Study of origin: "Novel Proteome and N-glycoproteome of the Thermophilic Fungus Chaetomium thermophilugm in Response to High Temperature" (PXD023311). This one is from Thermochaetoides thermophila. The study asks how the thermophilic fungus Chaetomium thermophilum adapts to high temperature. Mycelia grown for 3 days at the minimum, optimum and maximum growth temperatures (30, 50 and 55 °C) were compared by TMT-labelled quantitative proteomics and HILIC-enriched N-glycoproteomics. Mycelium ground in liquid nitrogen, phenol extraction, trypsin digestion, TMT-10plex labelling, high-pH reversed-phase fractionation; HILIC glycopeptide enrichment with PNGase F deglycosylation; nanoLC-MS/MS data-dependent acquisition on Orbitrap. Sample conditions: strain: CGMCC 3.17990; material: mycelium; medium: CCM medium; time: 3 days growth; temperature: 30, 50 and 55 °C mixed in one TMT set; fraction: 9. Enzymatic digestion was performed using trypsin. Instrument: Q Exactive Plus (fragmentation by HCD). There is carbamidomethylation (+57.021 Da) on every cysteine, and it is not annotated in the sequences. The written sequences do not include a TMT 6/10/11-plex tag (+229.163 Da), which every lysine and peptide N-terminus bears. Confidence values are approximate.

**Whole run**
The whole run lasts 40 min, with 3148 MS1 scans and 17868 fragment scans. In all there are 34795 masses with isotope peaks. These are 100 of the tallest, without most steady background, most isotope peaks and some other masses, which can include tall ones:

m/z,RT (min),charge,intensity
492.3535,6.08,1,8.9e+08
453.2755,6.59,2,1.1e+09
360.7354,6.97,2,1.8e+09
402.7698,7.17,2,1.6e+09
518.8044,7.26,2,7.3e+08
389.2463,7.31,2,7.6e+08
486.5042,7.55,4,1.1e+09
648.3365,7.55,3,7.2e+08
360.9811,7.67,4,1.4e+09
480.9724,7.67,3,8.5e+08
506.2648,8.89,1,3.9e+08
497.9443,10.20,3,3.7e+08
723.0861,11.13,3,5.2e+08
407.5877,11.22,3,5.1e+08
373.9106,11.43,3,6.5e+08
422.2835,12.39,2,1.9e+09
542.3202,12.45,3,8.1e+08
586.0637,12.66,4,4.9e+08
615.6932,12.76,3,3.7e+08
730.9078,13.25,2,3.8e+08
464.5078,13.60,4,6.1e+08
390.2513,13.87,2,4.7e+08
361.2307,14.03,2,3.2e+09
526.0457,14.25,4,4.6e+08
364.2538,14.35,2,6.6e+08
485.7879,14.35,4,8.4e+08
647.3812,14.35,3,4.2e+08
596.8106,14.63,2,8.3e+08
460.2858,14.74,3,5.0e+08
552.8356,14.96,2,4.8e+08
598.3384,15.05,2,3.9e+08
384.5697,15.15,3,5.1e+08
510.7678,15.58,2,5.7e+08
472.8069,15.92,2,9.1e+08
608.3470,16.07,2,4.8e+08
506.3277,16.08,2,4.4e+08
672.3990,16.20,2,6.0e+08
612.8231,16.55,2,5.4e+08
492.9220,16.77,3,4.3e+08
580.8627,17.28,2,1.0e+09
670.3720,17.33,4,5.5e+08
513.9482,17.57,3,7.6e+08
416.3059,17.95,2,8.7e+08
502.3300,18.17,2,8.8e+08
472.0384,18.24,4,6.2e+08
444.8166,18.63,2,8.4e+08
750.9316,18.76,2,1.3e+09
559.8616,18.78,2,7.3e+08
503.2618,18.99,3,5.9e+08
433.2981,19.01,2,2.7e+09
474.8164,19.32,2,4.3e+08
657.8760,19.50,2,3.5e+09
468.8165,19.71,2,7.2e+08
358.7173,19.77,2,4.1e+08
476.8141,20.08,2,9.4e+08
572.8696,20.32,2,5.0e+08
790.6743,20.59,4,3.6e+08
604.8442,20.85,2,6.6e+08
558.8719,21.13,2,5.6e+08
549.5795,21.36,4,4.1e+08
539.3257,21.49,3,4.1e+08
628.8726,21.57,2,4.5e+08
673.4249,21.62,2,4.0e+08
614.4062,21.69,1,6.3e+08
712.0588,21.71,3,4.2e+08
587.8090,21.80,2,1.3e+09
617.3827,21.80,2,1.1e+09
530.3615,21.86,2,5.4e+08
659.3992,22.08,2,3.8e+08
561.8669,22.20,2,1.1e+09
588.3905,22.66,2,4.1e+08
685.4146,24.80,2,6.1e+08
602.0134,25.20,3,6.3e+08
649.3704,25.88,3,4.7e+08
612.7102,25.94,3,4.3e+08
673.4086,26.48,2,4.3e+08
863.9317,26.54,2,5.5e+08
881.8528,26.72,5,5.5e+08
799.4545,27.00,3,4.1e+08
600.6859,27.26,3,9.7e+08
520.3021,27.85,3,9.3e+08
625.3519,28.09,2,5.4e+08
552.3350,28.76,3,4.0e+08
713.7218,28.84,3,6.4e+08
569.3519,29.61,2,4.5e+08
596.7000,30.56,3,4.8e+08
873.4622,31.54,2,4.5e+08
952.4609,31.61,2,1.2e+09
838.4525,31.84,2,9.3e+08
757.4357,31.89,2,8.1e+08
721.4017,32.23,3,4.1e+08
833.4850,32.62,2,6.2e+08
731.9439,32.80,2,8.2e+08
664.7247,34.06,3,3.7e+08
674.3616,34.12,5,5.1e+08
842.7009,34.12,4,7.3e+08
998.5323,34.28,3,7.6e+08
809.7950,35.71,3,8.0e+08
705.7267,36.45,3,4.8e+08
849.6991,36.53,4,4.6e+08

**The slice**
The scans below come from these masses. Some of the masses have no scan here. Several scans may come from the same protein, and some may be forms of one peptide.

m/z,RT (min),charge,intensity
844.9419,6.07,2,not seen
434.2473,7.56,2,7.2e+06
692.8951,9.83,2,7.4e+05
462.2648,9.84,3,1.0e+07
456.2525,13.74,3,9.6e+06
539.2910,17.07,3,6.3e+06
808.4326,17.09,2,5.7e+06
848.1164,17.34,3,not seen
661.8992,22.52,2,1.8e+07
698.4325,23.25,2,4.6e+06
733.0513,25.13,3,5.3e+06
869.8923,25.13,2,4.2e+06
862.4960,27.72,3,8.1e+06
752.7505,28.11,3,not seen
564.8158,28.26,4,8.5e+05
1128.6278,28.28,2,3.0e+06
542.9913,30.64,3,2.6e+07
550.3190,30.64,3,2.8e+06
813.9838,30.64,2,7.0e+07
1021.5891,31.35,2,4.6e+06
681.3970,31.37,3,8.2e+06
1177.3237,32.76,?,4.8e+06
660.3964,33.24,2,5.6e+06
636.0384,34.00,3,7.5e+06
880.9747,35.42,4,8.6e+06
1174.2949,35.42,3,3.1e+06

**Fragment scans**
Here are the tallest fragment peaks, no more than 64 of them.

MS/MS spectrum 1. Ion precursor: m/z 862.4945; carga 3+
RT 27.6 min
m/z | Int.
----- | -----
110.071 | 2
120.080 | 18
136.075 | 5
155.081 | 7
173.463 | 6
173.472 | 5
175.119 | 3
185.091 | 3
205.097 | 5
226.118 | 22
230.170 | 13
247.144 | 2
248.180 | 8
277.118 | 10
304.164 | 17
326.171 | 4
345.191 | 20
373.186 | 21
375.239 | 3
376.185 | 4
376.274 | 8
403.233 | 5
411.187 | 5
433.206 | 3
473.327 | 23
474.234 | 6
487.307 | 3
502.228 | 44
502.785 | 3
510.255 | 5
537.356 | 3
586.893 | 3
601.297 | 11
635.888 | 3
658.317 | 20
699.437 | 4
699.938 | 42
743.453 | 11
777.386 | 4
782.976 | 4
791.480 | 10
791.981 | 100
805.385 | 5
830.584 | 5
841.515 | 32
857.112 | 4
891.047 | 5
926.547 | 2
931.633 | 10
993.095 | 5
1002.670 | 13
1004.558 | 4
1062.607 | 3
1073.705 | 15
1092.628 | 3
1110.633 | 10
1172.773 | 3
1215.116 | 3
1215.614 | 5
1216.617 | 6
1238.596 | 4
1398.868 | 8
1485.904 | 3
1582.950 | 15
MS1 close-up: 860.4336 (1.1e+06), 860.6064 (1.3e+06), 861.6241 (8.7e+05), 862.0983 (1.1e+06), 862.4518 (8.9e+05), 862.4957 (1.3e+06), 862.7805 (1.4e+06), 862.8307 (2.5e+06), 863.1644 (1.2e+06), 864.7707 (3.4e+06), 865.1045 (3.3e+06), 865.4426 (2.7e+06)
Likeliest peptide: unknown

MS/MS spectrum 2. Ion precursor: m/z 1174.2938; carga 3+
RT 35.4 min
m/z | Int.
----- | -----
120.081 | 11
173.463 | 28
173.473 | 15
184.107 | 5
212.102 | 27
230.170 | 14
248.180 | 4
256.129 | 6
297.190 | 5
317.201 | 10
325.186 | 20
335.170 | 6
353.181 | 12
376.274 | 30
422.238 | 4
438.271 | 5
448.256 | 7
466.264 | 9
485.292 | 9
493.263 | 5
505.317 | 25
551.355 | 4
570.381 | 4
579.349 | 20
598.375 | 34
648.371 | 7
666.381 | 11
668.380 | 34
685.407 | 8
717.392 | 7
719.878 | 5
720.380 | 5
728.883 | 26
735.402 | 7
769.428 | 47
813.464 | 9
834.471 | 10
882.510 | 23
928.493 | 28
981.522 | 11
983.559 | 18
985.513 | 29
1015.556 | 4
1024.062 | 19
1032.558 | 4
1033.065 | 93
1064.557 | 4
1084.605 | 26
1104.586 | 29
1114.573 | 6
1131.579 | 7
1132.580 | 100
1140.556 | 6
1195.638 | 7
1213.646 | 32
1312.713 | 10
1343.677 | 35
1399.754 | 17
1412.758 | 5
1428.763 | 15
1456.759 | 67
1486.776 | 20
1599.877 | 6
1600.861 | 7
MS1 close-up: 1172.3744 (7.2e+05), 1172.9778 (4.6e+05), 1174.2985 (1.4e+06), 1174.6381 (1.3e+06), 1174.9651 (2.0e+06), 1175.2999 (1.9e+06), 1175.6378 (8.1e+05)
Likeliest peptide: SPAISQDGFPNLPPGTLLSSVETTLTYEK - 0.99
Protein: Long-chain fatty-acid-CoA ligase-like protein (CTHT_0014850, G0S1U5, Chaetomium thermophilum)
Fragment matches: immonium F (120.081) | internal PN-CO (184.107) | internal PN (212.102) | tag ion (230.170) | internal PGT (256.129) | b1+ (317.201) | internal PNL (325.186) | internal PPGT (353.181) | y1+ (376.274) | internal PNLP (422.238) | internal PPGTL (466.264) | b3+ (485.292) | y2+ (505.317) | a4+ (570.381) | internal PPGTLL (579.349) | b4+ (598.375) | y3+ (668.380) | b5+ (685.407) | y4+ (769.428) | b6+ (813.464) | y5+ (882.510) | b7+ (928.493) | y6+ (983.559) | b8+ (985.513) | y17-H2O++ (1024.062) | y17++ (1033.065) | y7+ (1084.605) | a9+ (1104.586) | b9-H2O+ (1114.573) | b9+ (1132.580) | y8-H2O+ (1195.638) | y8+ (1213.646) | y9+ (1312.713) | b11+ (1343.677) | y10+ (1399.754) | a12+ (1428.763) | b12+ (1456.759) | y11+ (1486.776) | y12+ (1599.877)

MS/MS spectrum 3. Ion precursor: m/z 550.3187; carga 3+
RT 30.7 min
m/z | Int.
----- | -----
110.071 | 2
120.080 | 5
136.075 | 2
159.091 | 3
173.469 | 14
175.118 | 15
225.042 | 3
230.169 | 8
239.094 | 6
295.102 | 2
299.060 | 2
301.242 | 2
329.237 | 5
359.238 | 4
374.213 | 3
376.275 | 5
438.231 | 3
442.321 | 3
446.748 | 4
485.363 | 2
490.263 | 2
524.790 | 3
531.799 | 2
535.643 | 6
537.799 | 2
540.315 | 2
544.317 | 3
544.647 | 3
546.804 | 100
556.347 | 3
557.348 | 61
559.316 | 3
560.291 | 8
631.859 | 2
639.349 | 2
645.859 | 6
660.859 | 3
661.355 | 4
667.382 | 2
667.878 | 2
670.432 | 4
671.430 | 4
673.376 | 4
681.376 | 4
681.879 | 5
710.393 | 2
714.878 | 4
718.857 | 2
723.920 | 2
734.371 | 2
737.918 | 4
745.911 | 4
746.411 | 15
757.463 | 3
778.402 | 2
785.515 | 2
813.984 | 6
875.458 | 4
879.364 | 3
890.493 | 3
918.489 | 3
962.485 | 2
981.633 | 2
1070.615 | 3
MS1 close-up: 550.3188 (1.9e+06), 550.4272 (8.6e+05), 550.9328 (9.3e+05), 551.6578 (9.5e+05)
Likeliest peptide: VIDISPTIAEAIR, carrying a sodium ion in place of a proton (+21.982 Da) at an undetermined site - 0.90
Protein: ribose-phosphate diphosphokinase (CTHT_0035470, G0S6S9, Chaetomium thermophilum)
Fragment matches: y1+ (175.118) | tag ion (230.169) | a1+ (301.242) | b1+ (329.237) | y3+ (359.238) | y8-NH3++ (438.231) | b2+ (442.321) | y8++ (446.748) | y9++ (490.263) | y10-H2O++ (537.799) | parent-H2O+++ (544.317) | parent-NH3+++ (544.647) | y10++ (546.804) | b3+ (557.348) | y12++ (660.859) | y12++ isotope (661.355) | b4+ (670.432) | b5+ (757.463) | y7-NH3+ (778.402) | y8-NH3+ (875.458) | y9-NH3+ (962.485)

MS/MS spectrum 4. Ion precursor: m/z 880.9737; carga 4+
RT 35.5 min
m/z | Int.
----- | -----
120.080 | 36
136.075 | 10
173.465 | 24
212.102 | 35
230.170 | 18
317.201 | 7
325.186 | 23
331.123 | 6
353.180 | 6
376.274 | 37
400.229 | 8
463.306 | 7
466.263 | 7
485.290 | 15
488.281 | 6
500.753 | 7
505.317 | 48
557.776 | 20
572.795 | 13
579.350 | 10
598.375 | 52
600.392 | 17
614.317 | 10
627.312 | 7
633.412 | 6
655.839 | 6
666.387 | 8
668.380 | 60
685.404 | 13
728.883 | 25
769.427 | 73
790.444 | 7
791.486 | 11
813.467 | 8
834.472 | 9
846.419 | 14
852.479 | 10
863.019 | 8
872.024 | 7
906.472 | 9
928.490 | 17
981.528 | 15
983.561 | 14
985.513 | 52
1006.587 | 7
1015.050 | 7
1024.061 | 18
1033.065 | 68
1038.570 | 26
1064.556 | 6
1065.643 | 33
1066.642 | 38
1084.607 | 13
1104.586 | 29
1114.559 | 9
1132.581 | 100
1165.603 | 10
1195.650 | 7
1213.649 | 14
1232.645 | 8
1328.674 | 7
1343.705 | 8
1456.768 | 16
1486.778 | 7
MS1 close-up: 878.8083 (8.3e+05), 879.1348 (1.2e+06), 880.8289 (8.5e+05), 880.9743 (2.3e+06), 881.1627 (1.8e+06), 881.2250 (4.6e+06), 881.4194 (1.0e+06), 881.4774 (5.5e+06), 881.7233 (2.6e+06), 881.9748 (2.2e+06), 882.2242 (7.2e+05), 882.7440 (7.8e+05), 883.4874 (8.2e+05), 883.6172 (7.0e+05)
Same neutral mass as scan 2, at another charge and at about the same time. The peaks in common include scan 2's y2+, y3+, y4+, y6+, y7+, y8+, y11+ and y17++.
Likeliest peptide: SPAISQDGFPNLPPGTLLSSVETTLTYEK - 0.99
Protein: Long-chain fatty-acid-CoA ligase-like protein (CTHT_0014850, G0S1U5, Chaetomium thermophilum)
Fragment matches: immonium F (120.080) | immonium Y (136.075) | internal PN (212.102) | tag ion (230.170) | b1+ (317.201) | internal PNL (325.186) | internal SQD (331.123) | internal PPGT (353.180) | y1+ (376.274) | internal PPGTL (466.263) | b3+ (485.290) | y2+ (505.317) | internal PPGTLL (579.350) | b4+ (598.375) | y3+ (668.380) | b5+ (685.404) | y4+ (769.427) | b6+ (813.467) | b7+ (928.490) | y6+ (983.561) | b8+ (985.513) | y17-H2O++ (1024.061) | y17++ (1033.065) | y7+ (1084.607) | a9+ (1104.586) | b9+ (1132.581) | y8+ (1213.649) | b12+ (1456.768) | y11+ (1486.778)

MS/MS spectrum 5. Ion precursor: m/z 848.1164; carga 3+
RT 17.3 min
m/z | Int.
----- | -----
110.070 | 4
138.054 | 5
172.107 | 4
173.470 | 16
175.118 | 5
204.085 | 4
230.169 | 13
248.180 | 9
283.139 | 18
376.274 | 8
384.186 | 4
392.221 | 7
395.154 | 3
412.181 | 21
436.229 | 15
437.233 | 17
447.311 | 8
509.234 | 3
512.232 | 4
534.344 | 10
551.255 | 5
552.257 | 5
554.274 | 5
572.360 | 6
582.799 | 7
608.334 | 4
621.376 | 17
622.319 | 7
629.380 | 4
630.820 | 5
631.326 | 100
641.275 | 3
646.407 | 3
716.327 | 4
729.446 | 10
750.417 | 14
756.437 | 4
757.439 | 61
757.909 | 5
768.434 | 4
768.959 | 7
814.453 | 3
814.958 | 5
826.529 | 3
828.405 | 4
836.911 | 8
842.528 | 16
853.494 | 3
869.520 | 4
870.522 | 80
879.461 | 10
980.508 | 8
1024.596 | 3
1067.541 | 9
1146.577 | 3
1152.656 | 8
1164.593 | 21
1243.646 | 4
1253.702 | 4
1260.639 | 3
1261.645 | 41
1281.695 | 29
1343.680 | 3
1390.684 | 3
Likeliest peptide: LTQGQIPGQEPPSTEESSAK - 0.99
Protein: WD40 repeat-containing protein (CTHT_0004660, G0RXX8, Chaetomium thermophilum)
Fragment matches: tag ion (230.169) | internal PGQ (283.139) | y1+ (376.274) | internal PGQE (412.181) | y2+ (447.311) | internal PGQEP (509.234) | internal PPSTE (512.232) | y3+ (534.344) | b3+ (572.360) | y9++ (582.799) | y4+ (621.376) | y10-H2O++ (622.319) | b4+ (629.380) | y10++ (631.326) | internal PPSTEE (641.275) | a5+ (729.446) | y5+ (750.417) | b5+ (757.439) | y14-NH3++ (828.405) | y14++ (836.911) | a6+ (842.528) | b6-NH3+ (853.494) | b6+ (870.522) | y6+ (879.461) | y7+ (980.508) | b8+ (1024.596) | y8+ (1067.541) | y9-H2O+ (1146.577) | b9+ (1152.656) | y9+ (1164.593) | a10+ (1253.702) | y10+ (1261.645) | b10+ (1281.695) | y11+ (1390.684)

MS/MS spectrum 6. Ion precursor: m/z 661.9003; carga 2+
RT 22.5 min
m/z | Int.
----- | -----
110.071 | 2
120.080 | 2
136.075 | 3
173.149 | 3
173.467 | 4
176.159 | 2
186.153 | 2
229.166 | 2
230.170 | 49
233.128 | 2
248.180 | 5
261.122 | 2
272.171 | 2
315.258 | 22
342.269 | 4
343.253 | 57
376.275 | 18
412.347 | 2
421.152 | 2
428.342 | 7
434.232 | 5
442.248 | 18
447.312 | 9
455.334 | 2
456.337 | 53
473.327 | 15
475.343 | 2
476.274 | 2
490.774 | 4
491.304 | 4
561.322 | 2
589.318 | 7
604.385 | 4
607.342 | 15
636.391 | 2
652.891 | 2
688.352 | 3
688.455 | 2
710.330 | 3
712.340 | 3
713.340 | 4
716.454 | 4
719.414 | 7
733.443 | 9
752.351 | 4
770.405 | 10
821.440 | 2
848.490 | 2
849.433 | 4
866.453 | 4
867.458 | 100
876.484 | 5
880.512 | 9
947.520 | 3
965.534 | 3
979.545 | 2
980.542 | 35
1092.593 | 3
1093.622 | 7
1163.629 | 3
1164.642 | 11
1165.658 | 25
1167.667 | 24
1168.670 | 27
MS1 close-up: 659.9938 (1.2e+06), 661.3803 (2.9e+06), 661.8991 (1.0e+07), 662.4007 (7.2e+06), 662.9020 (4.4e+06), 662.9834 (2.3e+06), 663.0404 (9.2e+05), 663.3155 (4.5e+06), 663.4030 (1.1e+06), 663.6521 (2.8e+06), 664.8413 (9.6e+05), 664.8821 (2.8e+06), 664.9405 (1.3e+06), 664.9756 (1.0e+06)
Likeliest peptide: ILPYCAK - 0.99
Protein: Clathrin heavy chain (CTHT_0072960, G0SHQ1, Chaetomium thermophilum)
Fragment matches: immonium Y (136.075) | tag ion (230.170) | internal PY-CO (233.128) | internal PY (261.122) | a1+ (315.258) | b1+ (343.253) | y1+ (376.275) | internal PYC (421.152) | a2+ (428.342) | y5++ (434.232) | y2+ (447.312) | b2+ (456.337) | y6++ (490.774) | y3+ (607.342) | parent-H2O++ (652.891) | a4+ (688.455) | b4+ (716.454) | y4+ (770.405) | a5+ (848.490) | y5+ (867.458) | b5+ (876.484) | b6+ (947.520) | y6+ (980.542)

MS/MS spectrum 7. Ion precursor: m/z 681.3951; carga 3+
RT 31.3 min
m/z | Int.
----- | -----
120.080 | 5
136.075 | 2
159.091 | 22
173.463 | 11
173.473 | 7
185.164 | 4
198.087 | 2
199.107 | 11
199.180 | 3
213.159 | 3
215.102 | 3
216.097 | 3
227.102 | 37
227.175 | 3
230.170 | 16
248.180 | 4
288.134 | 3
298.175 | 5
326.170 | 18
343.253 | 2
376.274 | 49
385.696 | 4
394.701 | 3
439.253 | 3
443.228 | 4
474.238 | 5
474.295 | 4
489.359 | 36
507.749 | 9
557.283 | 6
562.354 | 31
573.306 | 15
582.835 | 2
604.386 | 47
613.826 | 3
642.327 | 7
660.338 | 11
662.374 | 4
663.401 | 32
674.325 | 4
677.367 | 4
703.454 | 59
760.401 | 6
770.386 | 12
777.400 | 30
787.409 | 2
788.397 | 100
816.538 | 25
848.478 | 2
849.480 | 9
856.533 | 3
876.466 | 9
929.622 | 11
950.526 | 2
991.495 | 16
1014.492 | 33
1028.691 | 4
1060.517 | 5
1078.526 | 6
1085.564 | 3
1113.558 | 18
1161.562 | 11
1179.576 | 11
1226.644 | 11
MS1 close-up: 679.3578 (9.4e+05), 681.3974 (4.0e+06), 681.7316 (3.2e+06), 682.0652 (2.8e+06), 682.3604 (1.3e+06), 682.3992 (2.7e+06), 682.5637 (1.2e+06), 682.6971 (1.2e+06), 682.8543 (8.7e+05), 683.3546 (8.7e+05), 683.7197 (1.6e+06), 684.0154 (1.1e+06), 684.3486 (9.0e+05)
Likeliest peptide: DEVSQPEVLIVDLK - 0.99
Protein: Clathrin heavy chain (CTHT_0072960, G0SHQ1, Chaetomium thermophilum)
Fragment matches: internal VL-CO (185.164) | internal SQ-H2O (198.087) | internal PE-CO (199.107) | internal LI-CO (199.180) | internal VL (213.159) | internal VD (215.102) | internal SQ (216.097) | internal PE (227.102) | internal LI (227.175) | tag ion (230.170) | internal PEV (326.170) | y1+ (376.274) | internal PEVL (439.253) | b2+ (474.238) | y2+ (489.359) | b3+ (573.306) | y3+ (604.386) | b4-H2O+ (642.327) | b4+ (660.338) | y4+ (703.454) | a5+ (760.401) | b5-H2O+ (770.386) | b5+ (788.397) | y5+ (816.538) | y6+ (929.622) | b7+ (1014.492) | y7+ (1028.691) | a8+ (1085.564) | b8+ (1113.558) | b9+ (1226.644)

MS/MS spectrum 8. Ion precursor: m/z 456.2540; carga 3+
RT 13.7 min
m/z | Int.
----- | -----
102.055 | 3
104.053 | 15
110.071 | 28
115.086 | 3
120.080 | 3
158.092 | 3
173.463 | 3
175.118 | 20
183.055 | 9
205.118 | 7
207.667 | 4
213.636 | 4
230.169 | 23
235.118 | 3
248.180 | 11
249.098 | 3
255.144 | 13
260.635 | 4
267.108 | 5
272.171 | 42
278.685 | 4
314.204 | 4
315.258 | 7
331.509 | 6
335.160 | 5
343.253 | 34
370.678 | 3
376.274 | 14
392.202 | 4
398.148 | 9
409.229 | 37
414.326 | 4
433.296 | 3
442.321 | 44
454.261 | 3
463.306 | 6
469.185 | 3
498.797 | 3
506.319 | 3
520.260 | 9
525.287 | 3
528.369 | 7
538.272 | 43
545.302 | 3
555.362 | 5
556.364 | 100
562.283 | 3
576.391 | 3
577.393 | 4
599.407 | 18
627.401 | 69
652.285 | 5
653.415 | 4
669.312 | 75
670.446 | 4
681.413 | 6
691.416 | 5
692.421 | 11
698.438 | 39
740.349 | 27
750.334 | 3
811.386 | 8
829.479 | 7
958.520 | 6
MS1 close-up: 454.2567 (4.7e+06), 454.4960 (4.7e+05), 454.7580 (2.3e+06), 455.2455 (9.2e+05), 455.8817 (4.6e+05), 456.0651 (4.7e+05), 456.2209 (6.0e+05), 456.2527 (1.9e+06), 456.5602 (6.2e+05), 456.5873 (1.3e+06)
Likeliest peptide: LVNAAMEHPR - 0.99
Protein: SAP domain-containing protein (CTHT_0034470, G0S6C9, Chaetomium thermophilum)
Fragment matches: immonium E (102.055) | immonium M (104.053) | immonium H (110.071) | y1-NH3+ (158.092) | y1+ (175.118) | y3++ (205.118) | tag ion (230.169) | internal HP (235.118) | internal EH-H2O (249.098) | y2-NH3+ (255.144) | y4-H2O++ (260.635) | internal EH (267.108) | y2+ (272.171) | a1+ (315.258) | y5++ (335.160) | b1+ (343.253) | y6++ (370.678) | y3-NH3+ (392.202) | internal MEH (398.148) | y3+ (409.229) | a2+ (414.326) | b2+ (442.321) | internal AMEH (469.185) | y4-H2O+ (520.260) | a3+ (528.369) | y4+ (538.272) | b3+ (556.364) | a4+ (599.407) | b4+ (627.401) | y5-NH3+ (652.285) | y5+ (669.312) | a5+ (670.446) | b5-NH3+ (681.413) | b5+ (698.438) | y6+ (740.349) | y7+ (811.386) | b6+ (829.479) | b7+ (958.520)

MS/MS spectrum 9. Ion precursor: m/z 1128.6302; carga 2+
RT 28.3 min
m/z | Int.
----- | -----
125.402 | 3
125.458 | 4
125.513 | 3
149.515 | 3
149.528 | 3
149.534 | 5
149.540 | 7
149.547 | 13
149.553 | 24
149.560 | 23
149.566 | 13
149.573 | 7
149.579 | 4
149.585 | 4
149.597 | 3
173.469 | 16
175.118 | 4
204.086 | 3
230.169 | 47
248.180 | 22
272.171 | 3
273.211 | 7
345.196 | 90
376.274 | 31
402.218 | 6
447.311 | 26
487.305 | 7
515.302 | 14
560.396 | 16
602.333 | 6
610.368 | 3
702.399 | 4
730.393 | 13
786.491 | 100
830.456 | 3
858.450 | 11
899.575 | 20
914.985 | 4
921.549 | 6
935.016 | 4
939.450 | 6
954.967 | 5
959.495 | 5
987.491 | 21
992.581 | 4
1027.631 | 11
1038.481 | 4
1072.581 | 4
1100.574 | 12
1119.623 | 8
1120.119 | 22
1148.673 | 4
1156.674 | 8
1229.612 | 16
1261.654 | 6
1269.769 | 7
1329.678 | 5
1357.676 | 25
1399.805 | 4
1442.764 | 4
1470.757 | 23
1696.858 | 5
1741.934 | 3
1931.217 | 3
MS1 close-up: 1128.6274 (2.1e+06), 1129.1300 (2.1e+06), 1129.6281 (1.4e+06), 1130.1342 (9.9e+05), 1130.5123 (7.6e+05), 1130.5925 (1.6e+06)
Likeliest peptide: N(deam)GISQQELEQLPEIAK - 0.99
Protein: aldehyde dehydrogenase (NAD(+)) (CTHT_0031090, G0S486, Chaetomium thermophilum)
Fragment matches: tag ion (230.169) | b1+ (345.196) | y1+ (376.274) | b2+ (402.218) | y2+ (447.311) | a3+ (487.305) | b3+ (515.302) | y3+ (560.396) | b4+ (602.333) | a5+ (702.399) | b5+ (730.393) | y5+ (786.491) | a6+ (830.456) | b6+ (858.450) | y6+ (899.575) | a7+ (959.495) | b7+ (987.491) | y7+ (1027.631) | a8+ (1072.581) | b8+ (1100.574) | parent-H2O++ (1119.623) | parent-NH3++ (1120.119) | y8+ (1156.674) | b9+ (1229.612) | y9+ (1269.769) | a10+ (1329.678) | b10+ (1357.676) | a11+ (1442.764) | b11+ (1470.757) | b13+ (1696.858) | y13+ (1741.934)

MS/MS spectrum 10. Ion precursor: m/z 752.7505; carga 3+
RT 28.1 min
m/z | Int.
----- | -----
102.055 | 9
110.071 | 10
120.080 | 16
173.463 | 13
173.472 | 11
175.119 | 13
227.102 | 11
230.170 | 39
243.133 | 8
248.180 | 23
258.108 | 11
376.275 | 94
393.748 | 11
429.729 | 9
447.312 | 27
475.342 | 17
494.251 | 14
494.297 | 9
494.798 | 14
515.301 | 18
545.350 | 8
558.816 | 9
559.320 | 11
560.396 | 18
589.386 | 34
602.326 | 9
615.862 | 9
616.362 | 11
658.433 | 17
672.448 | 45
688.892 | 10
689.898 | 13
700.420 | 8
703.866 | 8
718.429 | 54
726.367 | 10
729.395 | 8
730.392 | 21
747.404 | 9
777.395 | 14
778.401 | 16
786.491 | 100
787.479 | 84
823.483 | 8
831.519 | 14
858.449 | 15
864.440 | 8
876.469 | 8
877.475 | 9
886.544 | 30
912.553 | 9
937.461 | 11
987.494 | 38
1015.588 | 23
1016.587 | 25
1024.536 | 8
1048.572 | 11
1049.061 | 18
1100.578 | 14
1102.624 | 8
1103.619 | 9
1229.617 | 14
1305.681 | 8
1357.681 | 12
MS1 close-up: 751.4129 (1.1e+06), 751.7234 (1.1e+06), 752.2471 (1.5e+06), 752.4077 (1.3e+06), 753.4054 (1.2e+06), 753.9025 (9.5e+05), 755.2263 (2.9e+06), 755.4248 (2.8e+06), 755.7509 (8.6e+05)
The same neutral mass as scan 9, in a different charge state and at about the same time. Recurring here: that scan's b7+, b8+, b9+, b10+, y1+, y2+, y3+ and y5+.
Likeliest peptide: N(deam)GISQQELEQLPEIAK - 0.98
Protein: aldehyde dehydrogenase (NAD(+)) (CTHT_0031090, G0S486, Chaetomium thermophilum)
Fragment matches: immonium E (102.055) | tag ion (230.170) | y1+ (376.275) | y5++ (393.748) | y2+ (447.312) | b3+ (515.301) | y3+ (560.396) | b5+ (730.392) | y5+ (786.491) | b6+ (858.449) | b7+ (987.494) | b8+ (1100.578) | b9+ (1229.617) | b10+ (1357.681)

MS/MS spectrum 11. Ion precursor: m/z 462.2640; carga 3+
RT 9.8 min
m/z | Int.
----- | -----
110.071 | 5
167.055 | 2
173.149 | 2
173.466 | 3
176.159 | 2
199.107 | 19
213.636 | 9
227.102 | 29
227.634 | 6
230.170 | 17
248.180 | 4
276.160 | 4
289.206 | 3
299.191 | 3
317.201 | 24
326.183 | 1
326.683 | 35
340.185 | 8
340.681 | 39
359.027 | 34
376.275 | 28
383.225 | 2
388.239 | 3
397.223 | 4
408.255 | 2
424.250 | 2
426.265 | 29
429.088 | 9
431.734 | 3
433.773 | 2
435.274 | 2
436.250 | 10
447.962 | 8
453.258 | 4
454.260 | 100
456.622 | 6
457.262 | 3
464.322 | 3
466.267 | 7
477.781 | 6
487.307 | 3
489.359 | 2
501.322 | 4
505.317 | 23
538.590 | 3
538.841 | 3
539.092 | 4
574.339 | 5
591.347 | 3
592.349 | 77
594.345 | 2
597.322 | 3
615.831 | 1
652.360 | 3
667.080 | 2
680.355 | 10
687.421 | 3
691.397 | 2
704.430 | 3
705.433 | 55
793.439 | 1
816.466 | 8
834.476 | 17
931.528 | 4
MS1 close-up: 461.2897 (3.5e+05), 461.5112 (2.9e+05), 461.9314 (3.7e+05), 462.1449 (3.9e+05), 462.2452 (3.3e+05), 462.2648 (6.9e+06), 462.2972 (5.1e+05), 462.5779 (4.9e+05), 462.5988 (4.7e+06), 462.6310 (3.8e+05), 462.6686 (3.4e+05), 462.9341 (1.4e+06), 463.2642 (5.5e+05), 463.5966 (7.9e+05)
Likeliest peptide: SHPELSEK - 0.99
Protein: ribose-phosphate diphosphokinase (CTHT_0035470, G0S6S9, Chaetomium thermophilum)
Fragment matches: immonium H (110.071) | internal PE-CO (199.107) | internal PE (227.102) | b2++ (227.634) | tag ion (230.170) | b3++ (276.160) | a1+ (289.206) | b1+ (317.201) | internal PEL (340.185) | b4++ (340.681) | y1+ (376.275) | b5++ (397.223) | a2+ (426.265) | b6-H2O++ (431.734) | b2-H2O+ (436.250) | b2+ (454.260) | y6-H2O++ (457.262) | y6++ (466.267) | y2-H2O+ (487.307) | y2+ (505.317) | y3-H2O+ (574.339) | y3+ (592.349) | a4+ (652.360) | b4+ (680.355) | y4-H2O+ (687.421) | y4+ (705.433) | b5+ (793.439) | y5-H2O+ (816.466) | y5+ (834.476) | y6+ (931.528)

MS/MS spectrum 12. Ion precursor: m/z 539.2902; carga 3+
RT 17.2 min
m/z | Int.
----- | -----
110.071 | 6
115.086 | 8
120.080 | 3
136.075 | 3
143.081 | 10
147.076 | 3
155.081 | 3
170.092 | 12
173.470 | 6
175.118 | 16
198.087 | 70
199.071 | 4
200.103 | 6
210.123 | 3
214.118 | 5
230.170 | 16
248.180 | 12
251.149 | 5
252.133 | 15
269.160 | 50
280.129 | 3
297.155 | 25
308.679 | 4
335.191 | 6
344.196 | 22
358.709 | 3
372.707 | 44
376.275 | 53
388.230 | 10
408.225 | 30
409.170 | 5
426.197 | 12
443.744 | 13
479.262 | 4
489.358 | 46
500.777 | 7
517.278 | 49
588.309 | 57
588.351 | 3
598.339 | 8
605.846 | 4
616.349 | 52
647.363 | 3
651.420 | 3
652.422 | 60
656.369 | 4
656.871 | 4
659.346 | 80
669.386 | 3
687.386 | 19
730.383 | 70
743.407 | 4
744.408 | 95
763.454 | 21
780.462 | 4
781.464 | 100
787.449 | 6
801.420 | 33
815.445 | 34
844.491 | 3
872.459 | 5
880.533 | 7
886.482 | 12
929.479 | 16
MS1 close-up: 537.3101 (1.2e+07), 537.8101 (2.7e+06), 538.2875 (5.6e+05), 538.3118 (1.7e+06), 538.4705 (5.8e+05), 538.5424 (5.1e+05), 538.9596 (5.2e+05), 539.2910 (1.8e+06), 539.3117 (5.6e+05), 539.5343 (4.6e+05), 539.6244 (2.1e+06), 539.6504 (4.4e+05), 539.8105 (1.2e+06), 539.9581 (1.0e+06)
Likeliest peptide: SAEVAGAAAAAENVR - 0.99
Protein: Mitochondrial K+-H+ exchange-related-domain-containing protein (CTHT_0039170, G0S3X0, Chaetomium thermophilum)
Fragment matches: internal AA-CO (115.086) | internal AA (143.081) | y1+ (175.118) | internal AGA (200.103) | internal NV (214.118) | tag ion (230.170) | y3+ (388.230) | b3+ (517.278) | y5+ (588.309) | a4+ (588.351) | b4-H2O+ (598.339) | b4+ (616.349) | y6+ (659.346) | b5+ (687.386) | y7+ (730.383) | b6+ (744.408) | a7+ (787.449) | y8+ (801.420) | b7+ (815.445) | y9+ (872.459) | b8+ (886.482) | y10+ (929.479)

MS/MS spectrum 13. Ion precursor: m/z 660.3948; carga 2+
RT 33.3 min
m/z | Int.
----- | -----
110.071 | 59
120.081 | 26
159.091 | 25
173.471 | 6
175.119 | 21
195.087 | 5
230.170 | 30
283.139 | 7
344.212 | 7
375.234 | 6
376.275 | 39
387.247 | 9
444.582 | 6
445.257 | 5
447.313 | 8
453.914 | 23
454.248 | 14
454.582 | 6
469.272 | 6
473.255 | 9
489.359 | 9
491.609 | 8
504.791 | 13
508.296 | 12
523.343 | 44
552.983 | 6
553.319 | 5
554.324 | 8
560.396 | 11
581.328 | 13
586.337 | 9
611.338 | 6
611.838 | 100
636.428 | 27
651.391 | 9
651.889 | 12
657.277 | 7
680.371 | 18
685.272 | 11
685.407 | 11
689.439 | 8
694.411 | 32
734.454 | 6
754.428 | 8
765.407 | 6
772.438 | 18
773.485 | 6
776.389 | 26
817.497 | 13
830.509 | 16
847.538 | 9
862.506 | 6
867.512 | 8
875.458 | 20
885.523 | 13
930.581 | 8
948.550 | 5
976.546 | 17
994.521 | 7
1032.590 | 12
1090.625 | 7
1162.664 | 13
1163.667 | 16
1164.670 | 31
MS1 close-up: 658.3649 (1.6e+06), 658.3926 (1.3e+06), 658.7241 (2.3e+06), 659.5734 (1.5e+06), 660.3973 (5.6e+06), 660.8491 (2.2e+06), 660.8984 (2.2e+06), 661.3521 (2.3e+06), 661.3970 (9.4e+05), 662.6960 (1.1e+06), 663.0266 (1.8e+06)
Likeliest peptide: NELVSIFLR - 0.99
Protein: AAA+ ATPase domain-containing protein (CTHT_0007730, G0RYS5, Chaetomium thermophilum)
Fragment matches: immonium F (120.081) | y1+ (175.119) | tag ion (230.170) | b1+ (344.212) | a2+ (445.257) | b2+ (473.255) | b3+ (586.337) | parent-H2O++ (651.391) | parent-NH3++ (651.889) | b4+ (685.407) | y6+ (734.454) | b5-H2O+ (754.428) | b5+ (772.438) | y7-NH3+ (830.509) | y7+ (847.538) | b6-H2O+ (867.512) | b6+ (885.523) | b7+ (1032.590)

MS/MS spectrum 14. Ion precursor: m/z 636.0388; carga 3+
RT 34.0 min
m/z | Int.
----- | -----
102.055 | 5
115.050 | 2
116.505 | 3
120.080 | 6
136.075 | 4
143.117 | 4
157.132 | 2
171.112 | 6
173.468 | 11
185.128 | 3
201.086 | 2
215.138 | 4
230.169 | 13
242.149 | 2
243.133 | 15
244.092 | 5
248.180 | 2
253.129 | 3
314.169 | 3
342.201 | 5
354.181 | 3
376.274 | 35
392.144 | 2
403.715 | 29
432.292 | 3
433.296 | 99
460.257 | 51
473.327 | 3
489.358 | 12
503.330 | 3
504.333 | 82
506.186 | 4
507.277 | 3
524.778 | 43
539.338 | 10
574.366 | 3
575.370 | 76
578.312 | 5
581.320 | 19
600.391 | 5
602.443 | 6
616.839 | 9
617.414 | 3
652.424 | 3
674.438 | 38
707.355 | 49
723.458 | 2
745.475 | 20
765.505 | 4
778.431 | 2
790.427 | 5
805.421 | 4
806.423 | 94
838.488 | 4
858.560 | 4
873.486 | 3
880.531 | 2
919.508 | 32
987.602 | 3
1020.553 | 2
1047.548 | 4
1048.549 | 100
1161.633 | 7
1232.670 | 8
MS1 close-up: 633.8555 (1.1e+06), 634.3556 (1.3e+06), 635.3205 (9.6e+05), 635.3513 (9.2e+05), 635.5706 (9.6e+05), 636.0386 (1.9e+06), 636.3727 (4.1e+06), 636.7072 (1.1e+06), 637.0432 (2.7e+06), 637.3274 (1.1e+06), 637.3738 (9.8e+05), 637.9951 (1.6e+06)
Likeliest peptide: NYAEVIEIAVAAGK - 0.99
Protein: Clathrin heavy chain (CTHT_0072960, G0SHQ1, Chaetomium thermophilum)
Fragment matches: immonium E (102.055) | immonium Y (136.075) | internal AV-CO (143.117) | internal IA-CO (157.132) | internal AV (171.112) | internal IA (185.128) | internal AE (201.086) | internal IE-CO (215.138) | tag ion (230.169) | internal AVA (242.149) | internal IE (243.133) | internal EIA (314.169) | internal EVI (342.201) | y1+ (376.274) | y2+ (433.296) | y3+ (504.333) | b2+ (507.277) | y4+ (575.370) | b3+ (578.312) | y5+ (674.438) | b4+ (707.355) | y6+ (745.475) | a5+ (778.431) | b5+ (806.423) | y7+ (858.560) | b6+ (919.508) | y8+ (987.602) | a7+ (1020.553) | b7+ (1048.549) | b8+ (1161.633) | b9+ (1232.670)

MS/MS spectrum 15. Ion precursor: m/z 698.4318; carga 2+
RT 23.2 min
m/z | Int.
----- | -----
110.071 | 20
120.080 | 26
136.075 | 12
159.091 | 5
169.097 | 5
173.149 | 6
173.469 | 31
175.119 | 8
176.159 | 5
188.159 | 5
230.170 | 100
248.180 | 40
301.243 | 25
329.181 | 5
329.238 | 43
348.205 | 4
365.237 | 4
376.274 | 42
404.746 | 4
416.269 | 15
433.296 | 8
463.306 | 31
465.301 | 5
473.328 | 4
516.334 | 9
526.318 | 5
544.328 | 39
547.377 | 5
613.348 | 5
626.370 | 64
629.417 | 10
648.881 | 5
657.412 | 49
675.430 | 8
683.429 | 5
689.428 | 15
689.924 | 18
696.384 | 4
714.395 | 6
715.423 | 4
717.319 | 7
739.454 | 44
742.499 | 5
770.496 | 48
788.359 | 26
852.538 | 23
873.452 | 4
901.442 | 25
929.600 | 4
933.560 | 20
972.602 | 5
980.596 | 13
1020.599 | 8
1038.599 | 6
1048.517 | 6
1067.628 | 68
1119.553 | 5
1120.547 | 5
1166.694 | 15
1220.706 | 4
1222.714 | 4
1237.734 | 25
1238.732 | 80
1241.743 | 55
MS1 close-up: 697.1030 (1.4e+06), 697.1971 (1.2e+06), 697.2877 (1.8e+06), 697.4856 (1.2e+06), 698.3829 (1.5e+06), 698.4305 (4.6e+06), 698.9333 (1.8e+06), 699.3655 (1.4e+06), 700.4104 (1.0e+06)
Likeliest peptide: VSQLIYSK - 0.99
Protein: Xylanolytic transcriptional activator regulatory domain-containing protein (CTHT_0033500, G0S5T0, Chaetomium thermophilum)
Fragment matches: immonium Y (136.075) | tag ion (230.170) | a1+ (301.243) | internal SQL (329.181) | b1+ (329.238) | y1+ (376.274) | b2+ (416.269) | y2+ (463.306) | a3+ (516.334) | b3-H2O+ (526.318) | b3+ (544.328) | y3+ (626.370) | a4+ (629.417) | b4+ (657.412) | parent-H2O++ (689.428) | parent-NH3++ (689.924) | y4+ (739.454) | a5+ (742.499) | b5+ (770.496) | y5+ (852.538) | b6+ (933.560) | y6+ (980.596) | b7+ (1020.599) | y7+ (1067.628)

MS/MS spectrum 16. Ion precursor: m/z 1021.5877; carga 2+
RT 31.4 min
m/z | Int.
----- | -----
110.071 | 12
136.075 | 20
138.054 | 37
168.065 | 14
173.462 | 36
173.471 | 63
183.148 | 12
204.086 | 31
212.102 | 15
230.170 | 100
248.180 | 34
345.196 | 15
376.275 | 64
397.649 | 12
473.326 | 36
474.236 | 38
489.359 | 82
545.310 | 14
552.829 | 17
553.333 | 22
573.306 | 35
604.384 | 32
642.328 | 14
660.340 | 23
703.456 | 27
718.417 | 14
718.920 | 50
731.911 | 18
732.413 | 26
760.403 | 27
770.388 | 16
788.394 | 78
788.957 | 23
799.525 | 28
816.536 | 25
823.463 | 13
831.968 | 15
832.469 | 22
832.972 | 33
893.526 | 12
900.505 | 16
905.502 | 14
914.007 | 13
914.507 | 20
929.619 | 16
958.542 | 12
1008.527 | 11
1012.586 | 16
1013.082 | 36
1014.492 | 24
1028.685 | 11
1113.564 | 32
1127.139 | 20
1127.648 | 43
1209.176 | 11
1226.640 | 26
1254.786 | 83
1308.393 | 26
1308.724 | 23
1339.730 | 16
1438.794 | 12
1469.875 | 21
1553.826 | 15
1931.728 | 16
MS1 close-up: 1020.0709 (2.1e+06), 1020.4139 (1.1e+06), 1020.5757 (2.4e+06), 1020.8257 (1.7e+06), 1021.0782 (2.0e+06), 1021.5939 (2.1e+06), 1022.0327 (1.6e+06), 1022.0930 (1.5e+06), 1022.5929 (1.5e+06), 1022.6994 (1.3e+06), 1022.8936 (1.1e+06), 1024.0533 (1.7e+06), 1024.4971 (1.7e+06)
The same neutral mass as scan 7, at another charge and at about the same time. Shared peaks include that scan's b9+, y1+, y2+, y3+, y4+, y5+, y6+ and y7+.
Likeliest peptide: DEVSQPEVLIVDLK - 0.99
Protein: Clathrin heavy chain (CTHT_0072960, G0SHQ1, Chaetomium thermophilum)
Fragment matches: tag ion (230.170) | b1+ (345.196) | y1+ (376.275) | b2+ (474.236) | y2+ (489.359) | a3+ (545.310) | b3+ (573.306) | y3+ (604.384) | b4-H2O+ (642.328) | b4+ (660.340) | y4+ (703.456) | a5+ (760.403) | b5-H2O+ (770.388) | b5+ (788.394) | y5+ (816.536) | y6+ (929.619) | parent-H2O++ (1012.586) | parent-NH3++ (1013.082) | b7+ (1014.492) | y7+ (1028.685) | b8+ (1113.564) | b9+ (1226.640) | y9+ (1254.786) | b10+ (1339.730) | b11+ (1438.794) | y11+ (1469.875) | b12+ (1553.826)

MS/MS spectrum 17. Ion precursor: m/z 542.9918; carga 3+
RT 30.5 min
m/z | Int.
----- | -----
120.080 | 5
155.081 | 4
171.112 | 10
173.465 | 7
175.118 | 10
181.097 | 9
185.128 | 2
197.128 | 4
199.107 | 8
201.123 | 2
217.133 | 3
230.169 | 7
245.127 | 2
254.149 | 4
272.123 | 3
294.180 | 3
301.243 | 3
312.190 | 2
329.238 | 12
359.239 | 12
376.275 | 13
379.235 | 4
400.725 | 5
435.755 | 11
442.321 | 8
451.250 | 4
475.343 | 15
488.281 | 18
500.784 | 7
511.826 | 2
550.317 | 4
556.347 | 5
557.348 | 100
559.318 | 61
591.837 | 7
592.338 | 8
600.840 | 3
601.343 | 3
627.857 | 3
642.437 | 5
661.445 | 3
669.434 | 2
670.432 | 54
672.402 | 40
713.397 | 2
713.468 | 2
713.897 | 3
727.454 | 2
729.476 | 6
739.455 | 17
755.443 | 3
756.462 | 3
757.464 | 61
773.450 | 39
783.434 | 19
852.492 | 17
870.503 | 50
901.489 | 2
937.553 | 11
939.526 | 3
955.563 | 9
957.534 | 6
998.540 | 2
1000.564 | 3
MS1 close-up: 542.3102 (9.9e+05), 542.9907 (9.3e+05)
Against scan 3, this peptide measures about 21.98 Da lighter. The peaks in common include scan 3's b1+, b2+, b3+, b4+, b5+, y1+ and y3+. Shifted by that mass, divided by the ion's charge: scan 3's y8++ to 435.755.
Likeliest peptide: VIDISPTIAEAIR - 0.99
Protein: ribose-phosphate diphosphokinase (CTHT_0035470, G0S6S9, Chaetomium thermophilum)
Fragment matches: internal PT-CO (171.112) | y1+ (175.118) | internal PT-H2O (181.097) | internal IA (185.128) | internal PT (199.107) | internal IS (201.123) | tag ion (230.169) | internal AEA (272.123) | internal PTI-H2O (294.180) | a1+ (301.243) | internal PTI (312.190) | b1+ (329.238) | y3+ (359.239) | y8++ (435.755) | b2+ (442.321) | y4+ (488.281) | b3+ (557.348) | y5+ (559.318) | a4+ (642.437) | b4+ (670.432) | y6+ (672.402) | b5-H2O+ (739.455) | y7-H2O+ (755.443) | b5+ (757.464) | y7+ (773.450) | y8-H2O+ (852.492) | y8+ (870.503) | b7-H2O+ (937.553) | y9-H2O+ (939.526) | b7+ (955.563) | y9+ (957.534)

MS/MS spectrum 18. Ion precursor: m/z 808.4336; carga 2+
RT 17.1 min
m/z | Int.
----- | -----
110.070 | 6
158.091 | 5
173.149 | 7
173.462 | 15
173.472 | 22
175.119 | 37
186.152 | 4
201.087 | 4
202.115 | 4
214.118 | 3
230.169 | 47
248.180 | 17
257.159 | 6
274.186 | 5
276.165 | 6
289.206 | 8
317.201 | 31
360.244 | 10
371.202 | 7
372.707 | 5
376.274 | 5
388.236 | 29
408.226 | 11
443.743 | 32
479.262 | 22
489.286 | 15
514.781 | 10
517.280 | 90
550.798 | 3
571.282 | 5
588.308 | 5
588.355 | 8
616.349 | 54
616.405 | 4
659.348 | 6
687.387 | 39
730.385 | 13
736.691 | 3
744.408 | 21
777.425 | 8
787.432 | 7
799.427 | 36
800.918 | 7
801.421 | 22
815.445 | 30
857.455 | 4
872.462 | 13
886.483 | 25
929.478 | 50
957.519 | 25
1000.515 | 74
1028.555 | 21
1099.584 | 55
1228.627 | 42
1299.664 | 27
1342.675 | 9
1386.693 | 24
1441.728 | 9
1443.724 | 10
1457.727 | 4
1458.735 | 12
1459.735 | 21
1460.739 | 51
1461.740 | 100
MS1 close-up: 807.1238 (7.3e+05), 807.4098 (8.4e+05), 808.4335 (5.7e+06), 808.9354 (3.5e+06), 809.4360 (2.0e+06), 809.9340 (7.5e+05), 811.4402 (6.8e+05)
The same neutral mass as scan 12, in a different charge state and at about the same time. Recurring here: scan 12's b8+, y1+, y5+, y6+, y7+, y8+, y9+ and y10+.
Likeliest peptide: SAEVAGAAAAAENVR - 0.99
Protein: Mitochondrial K+-H+ exchange-related-domain-containing protein (CTHT_0039170, G0S3X0, Chaetomium thermophilum)
Fragment matches: y1-NH3+ (158.091) | y1+ (175.119) | internal AE (201.087) | internal NV (214.118) | tag ion (230.169) | y2-NH3+ (257.159) | y2+ (274.186) | a1+ (289.206) | b1+ (317.201) | a2+ (360.244) | y3-NH3+ (371.202) | b2+ (388.236) | a3+ (489.286) | b3+ (517.280) | y5-NH3+ (571.282) | y5+ (588.308) | a4+ (588.355) | b4+ (616.349) | y6+ (659.348) | b5+ (687.387) | y7+ (730.385) | b6+ (744.408) | parent-H2O++ (799.427) | y8+ (801.421) | b7+ (815.445) | y9+ (872.462) | b8+ (886.483) | y10+ (929.478) | b9+ (957.519) | y11+ (1000.515) | b10+ (1028.555) | b11+ (1099.584) | b12+ (1228.627) | y14+ (1299.664) | b13+ (1342.675)

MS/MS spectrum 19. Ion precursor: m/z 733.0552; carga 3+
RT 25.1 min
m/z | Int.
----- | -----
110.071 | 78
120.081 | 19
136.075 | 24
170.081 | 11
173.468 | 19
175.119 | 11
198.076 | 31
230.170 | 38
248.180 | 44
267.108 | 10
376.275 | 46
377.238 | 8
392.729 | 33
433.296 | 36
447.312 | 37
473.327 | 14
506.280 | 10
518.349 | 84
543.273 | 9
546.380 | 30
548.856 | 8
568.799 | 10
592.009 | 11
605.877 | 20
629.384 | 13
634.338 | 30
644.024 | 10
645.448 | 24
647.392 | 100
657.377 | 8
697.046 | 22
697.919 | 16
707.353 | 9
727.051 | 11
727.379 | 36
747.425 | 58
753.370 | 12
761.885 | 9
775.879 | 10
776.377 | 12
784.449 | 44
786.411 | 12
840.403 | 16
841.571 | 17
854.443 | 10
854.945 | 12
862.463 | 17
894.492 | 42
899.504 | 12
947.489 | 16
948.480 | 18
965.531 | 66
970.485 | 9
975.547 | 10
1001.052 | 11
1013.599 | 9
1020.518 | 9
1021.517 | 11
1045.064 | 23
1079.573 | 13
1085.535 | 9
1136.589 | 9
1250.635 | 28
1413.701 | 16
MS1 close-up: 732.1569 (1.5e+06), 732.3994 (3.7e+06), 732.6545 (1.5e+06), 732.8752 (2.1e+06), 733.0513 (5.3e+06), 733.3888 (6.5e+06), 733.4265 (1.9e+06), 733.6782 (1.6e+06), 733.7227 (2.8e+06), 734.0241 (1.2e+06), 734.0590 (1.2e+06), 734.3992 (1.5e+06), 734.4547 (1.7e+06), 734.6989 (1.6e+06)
Likeliest peptide: FEQLFANGNYHEAAK - 0.90
Protein: Clathrin heavy chain (CTHT_0072960, G0SHQ1, Chaetomium thermophilum)
Fragment matches: immonium H (110.071) | immonium F (120.081) | immonium Y (136.075) | tag ion (230.170) | internal HE (267.108) | y1+ (376.275) | b1+ (377.238) | y5++ (392.729) | y2+ (447.312) | b2+ (506.280) | y3+ (518.349) | y4-H2O+ (629.384) | b3+ (634.338) | y4+ (647.392) | parent-H2O+++ (727.051) | parent-NH3+++ (727.379) | b4+ (747.425) | b11++ (775.879) | b11++ isotope (776.377) | y5+ (784.449) | b12++ (840.403) | b5+ (894.492) | b6+ (965.531) | b7+ (1079.573) | b8+ (1136.589) | b9+ (1250.635) | b10+ (1413.701)

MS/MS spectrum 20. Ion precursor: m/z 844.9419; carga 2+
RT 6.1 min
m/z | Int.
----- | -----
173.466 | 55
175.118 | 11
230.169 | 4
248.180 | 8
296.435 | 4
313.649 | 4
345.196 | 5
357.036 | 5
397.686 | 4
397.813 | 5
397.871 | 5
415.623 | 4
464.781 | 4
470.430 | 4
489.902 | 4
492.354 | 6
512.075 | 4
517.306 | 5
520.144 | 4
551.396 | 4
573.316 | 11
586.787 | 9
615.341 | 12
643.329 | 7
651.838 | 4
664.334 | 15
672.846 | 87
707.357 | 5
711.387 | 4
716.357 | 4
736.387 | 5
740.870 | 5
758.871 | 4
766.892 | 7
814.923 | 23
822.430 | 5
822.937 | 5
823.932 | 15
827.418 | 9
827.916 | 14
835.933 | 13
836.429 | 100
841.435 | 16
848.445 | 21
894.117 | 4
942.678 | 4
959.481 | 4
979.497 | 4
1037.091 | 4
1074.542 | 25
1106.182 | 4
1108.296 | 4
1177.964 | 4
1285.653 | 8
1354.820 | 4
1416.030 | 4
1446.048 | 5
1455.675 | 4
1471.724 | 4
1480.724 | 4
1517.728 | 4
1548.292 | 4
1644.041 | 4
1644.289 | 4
Likeliest peptide: DNRPEHGHLQTR - 0.99
Protein: Clathrin heavy chain (CTHT_0072960, G0SHQ1, Chaetomium thermophilum)
Fragment matches: y1+ (175.118) | tag ion (230.169) | b1+ (345.196) | y4+ (517.306) | b8++ (586.787) | b3+ (615.341) | b9++ (643.329) | y11-NH3++ (664.334) | y11++ (672.846) | b10++ (707.357) | y6+ (711.387) | parent-H2O++ (835.933) | parent-NH3++ (836.429) | b5+ (841.435) | y7+ (848.445) | y8-H2O+ (959.481) | y9+ (1074.542) | b9+ (1285.653)

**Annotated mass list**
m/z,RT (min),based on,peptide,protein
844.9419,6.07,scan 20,DNRPEHGHLQTR,Clathrin heavy chain (G0SHQ1)
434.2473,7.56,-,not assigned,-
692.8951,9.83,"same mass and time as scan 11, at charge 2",SHPELSEK,ribose-phosphate diphosphokinase (G0S6S9)
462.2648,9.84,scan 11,SHPELSEK,ribose-phosphate diphosphokinase (G0S6S9)
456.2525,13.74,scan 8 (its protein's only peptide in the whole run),LVNAAMEHPR,SAP domain-containing protein (G0S6C9) (rests on one peptide)
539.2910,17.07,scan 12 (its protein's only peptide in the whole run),SAEVAGAAAAAENVR,Mitochondrial K+-H+ exchange-related-domain-containing protein (G0S3X0) (rests on one peptide)
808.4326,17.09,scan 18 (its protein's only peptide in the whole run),SAEVAGAAAAAENVR,Mitochondrial K+-H+ exchange-related-domain-containing protein (G0S3X0) (rests on one peptide)
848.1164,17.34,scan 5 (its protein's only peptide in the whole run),LTQGQIPGQEPPSTEESSAK,WD40 repeat-containing protein (G0RXX8) (rests on one peptide)
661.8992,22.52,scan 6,ILPYCAK,Clathrin heavy chain (G0SHQ1)
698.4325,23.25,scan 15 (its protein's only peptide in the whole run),VSQLIYSK,Xylanolytic transcriptional activator regulatory domain-containing protein (G0S5T0) (rests on one peptide)
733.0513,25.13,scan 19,FEQLFANGNYHEAAK,Clathrin heavy chain (G0SHQ1)
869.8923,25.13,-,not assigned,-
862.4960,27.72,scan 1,not assigned,-
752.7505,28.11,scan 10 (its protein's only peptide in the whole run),N(deam)GISQQELEQLPEIAK,aldehyde dehydrogenase (NAD(+)) (G0S486) (rests on one peptide)
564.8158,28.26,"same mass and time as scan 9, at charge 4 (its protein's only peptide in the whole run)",N(deam)GISQQELEQLPEIAK,aldehyde dehydrogenase (NAD(+)) (G0S486) (rests on one peptide)
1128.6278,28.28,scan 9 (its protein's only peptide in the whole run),N(deam)GISQQELEQLPEIAK,aldehyde dehydrogenase (NAD(+)) (G0S486) (rests on one peptide)
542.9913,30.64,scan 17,VIDISPTIAEAIR,ribose-phosphate diphosphokinase (G0S6S9)
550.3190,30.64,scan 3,"VIDISPTIAEAIR and a sodium ion in place of a proton (+21.982 Da), position not fixed by the fragments",ribose-phosphate diphosphokinase (G0S6S9)
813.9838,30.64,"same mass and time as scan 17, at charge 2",VIDISPTIAEAIR,ribose-phosphate diphosphokinase (G0S6S9)
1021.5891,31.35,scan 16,DEVSQPEVLIVDLK,Clathrin heavy chain (G0SHQ1)
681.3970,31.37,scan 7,DEVSQPEVLIVDLK,Clathrin heavy chain (G0SHQ1)
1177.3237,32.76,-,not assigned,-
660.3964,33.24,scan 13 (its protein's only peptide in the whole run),NELVSIFLR,AAA+ ATPase domain-containing protein (G0RYS5) (rests on one peptide)
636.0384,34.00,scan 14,NYAEVIEIAVAAGK,Clathrin heavy chain (G0SHQ1)
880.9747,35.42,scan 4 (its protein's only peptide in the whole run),SPAISQDGFPNLPPGTLLSSVETTLTYEK,Long-chain fatty-acid-CoA ligase-like protein (G0S1U5) (rests on one peptide)
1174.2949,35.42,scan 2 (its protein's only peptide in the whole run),SPAISQDGFPNLPPGTLLSSVETTLTYEK,Long-chain fatty-acid-CoA ligase-like protein (G0S1U5) (rests on one peptide)

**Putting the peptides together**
- Scans 3, 11 and 17: 2 peptides of ribose-phosphate diphosphokinase (CTHT_0035470, G0S6S9, Chaetomium thermophilum). These scans cover residues 16-23 and 314-326 of its 343 residues.
- Scans 6, 7, 14, 16, 19 and 20: 5 peptides of Clathrin heavy chain (CTHT_0072960, G0SHQ1, Chaetomium thermophilum). These scans cover residues 45-58, 371-385, 504-510, 576-587 and 1144-1157 of its 1682 residues.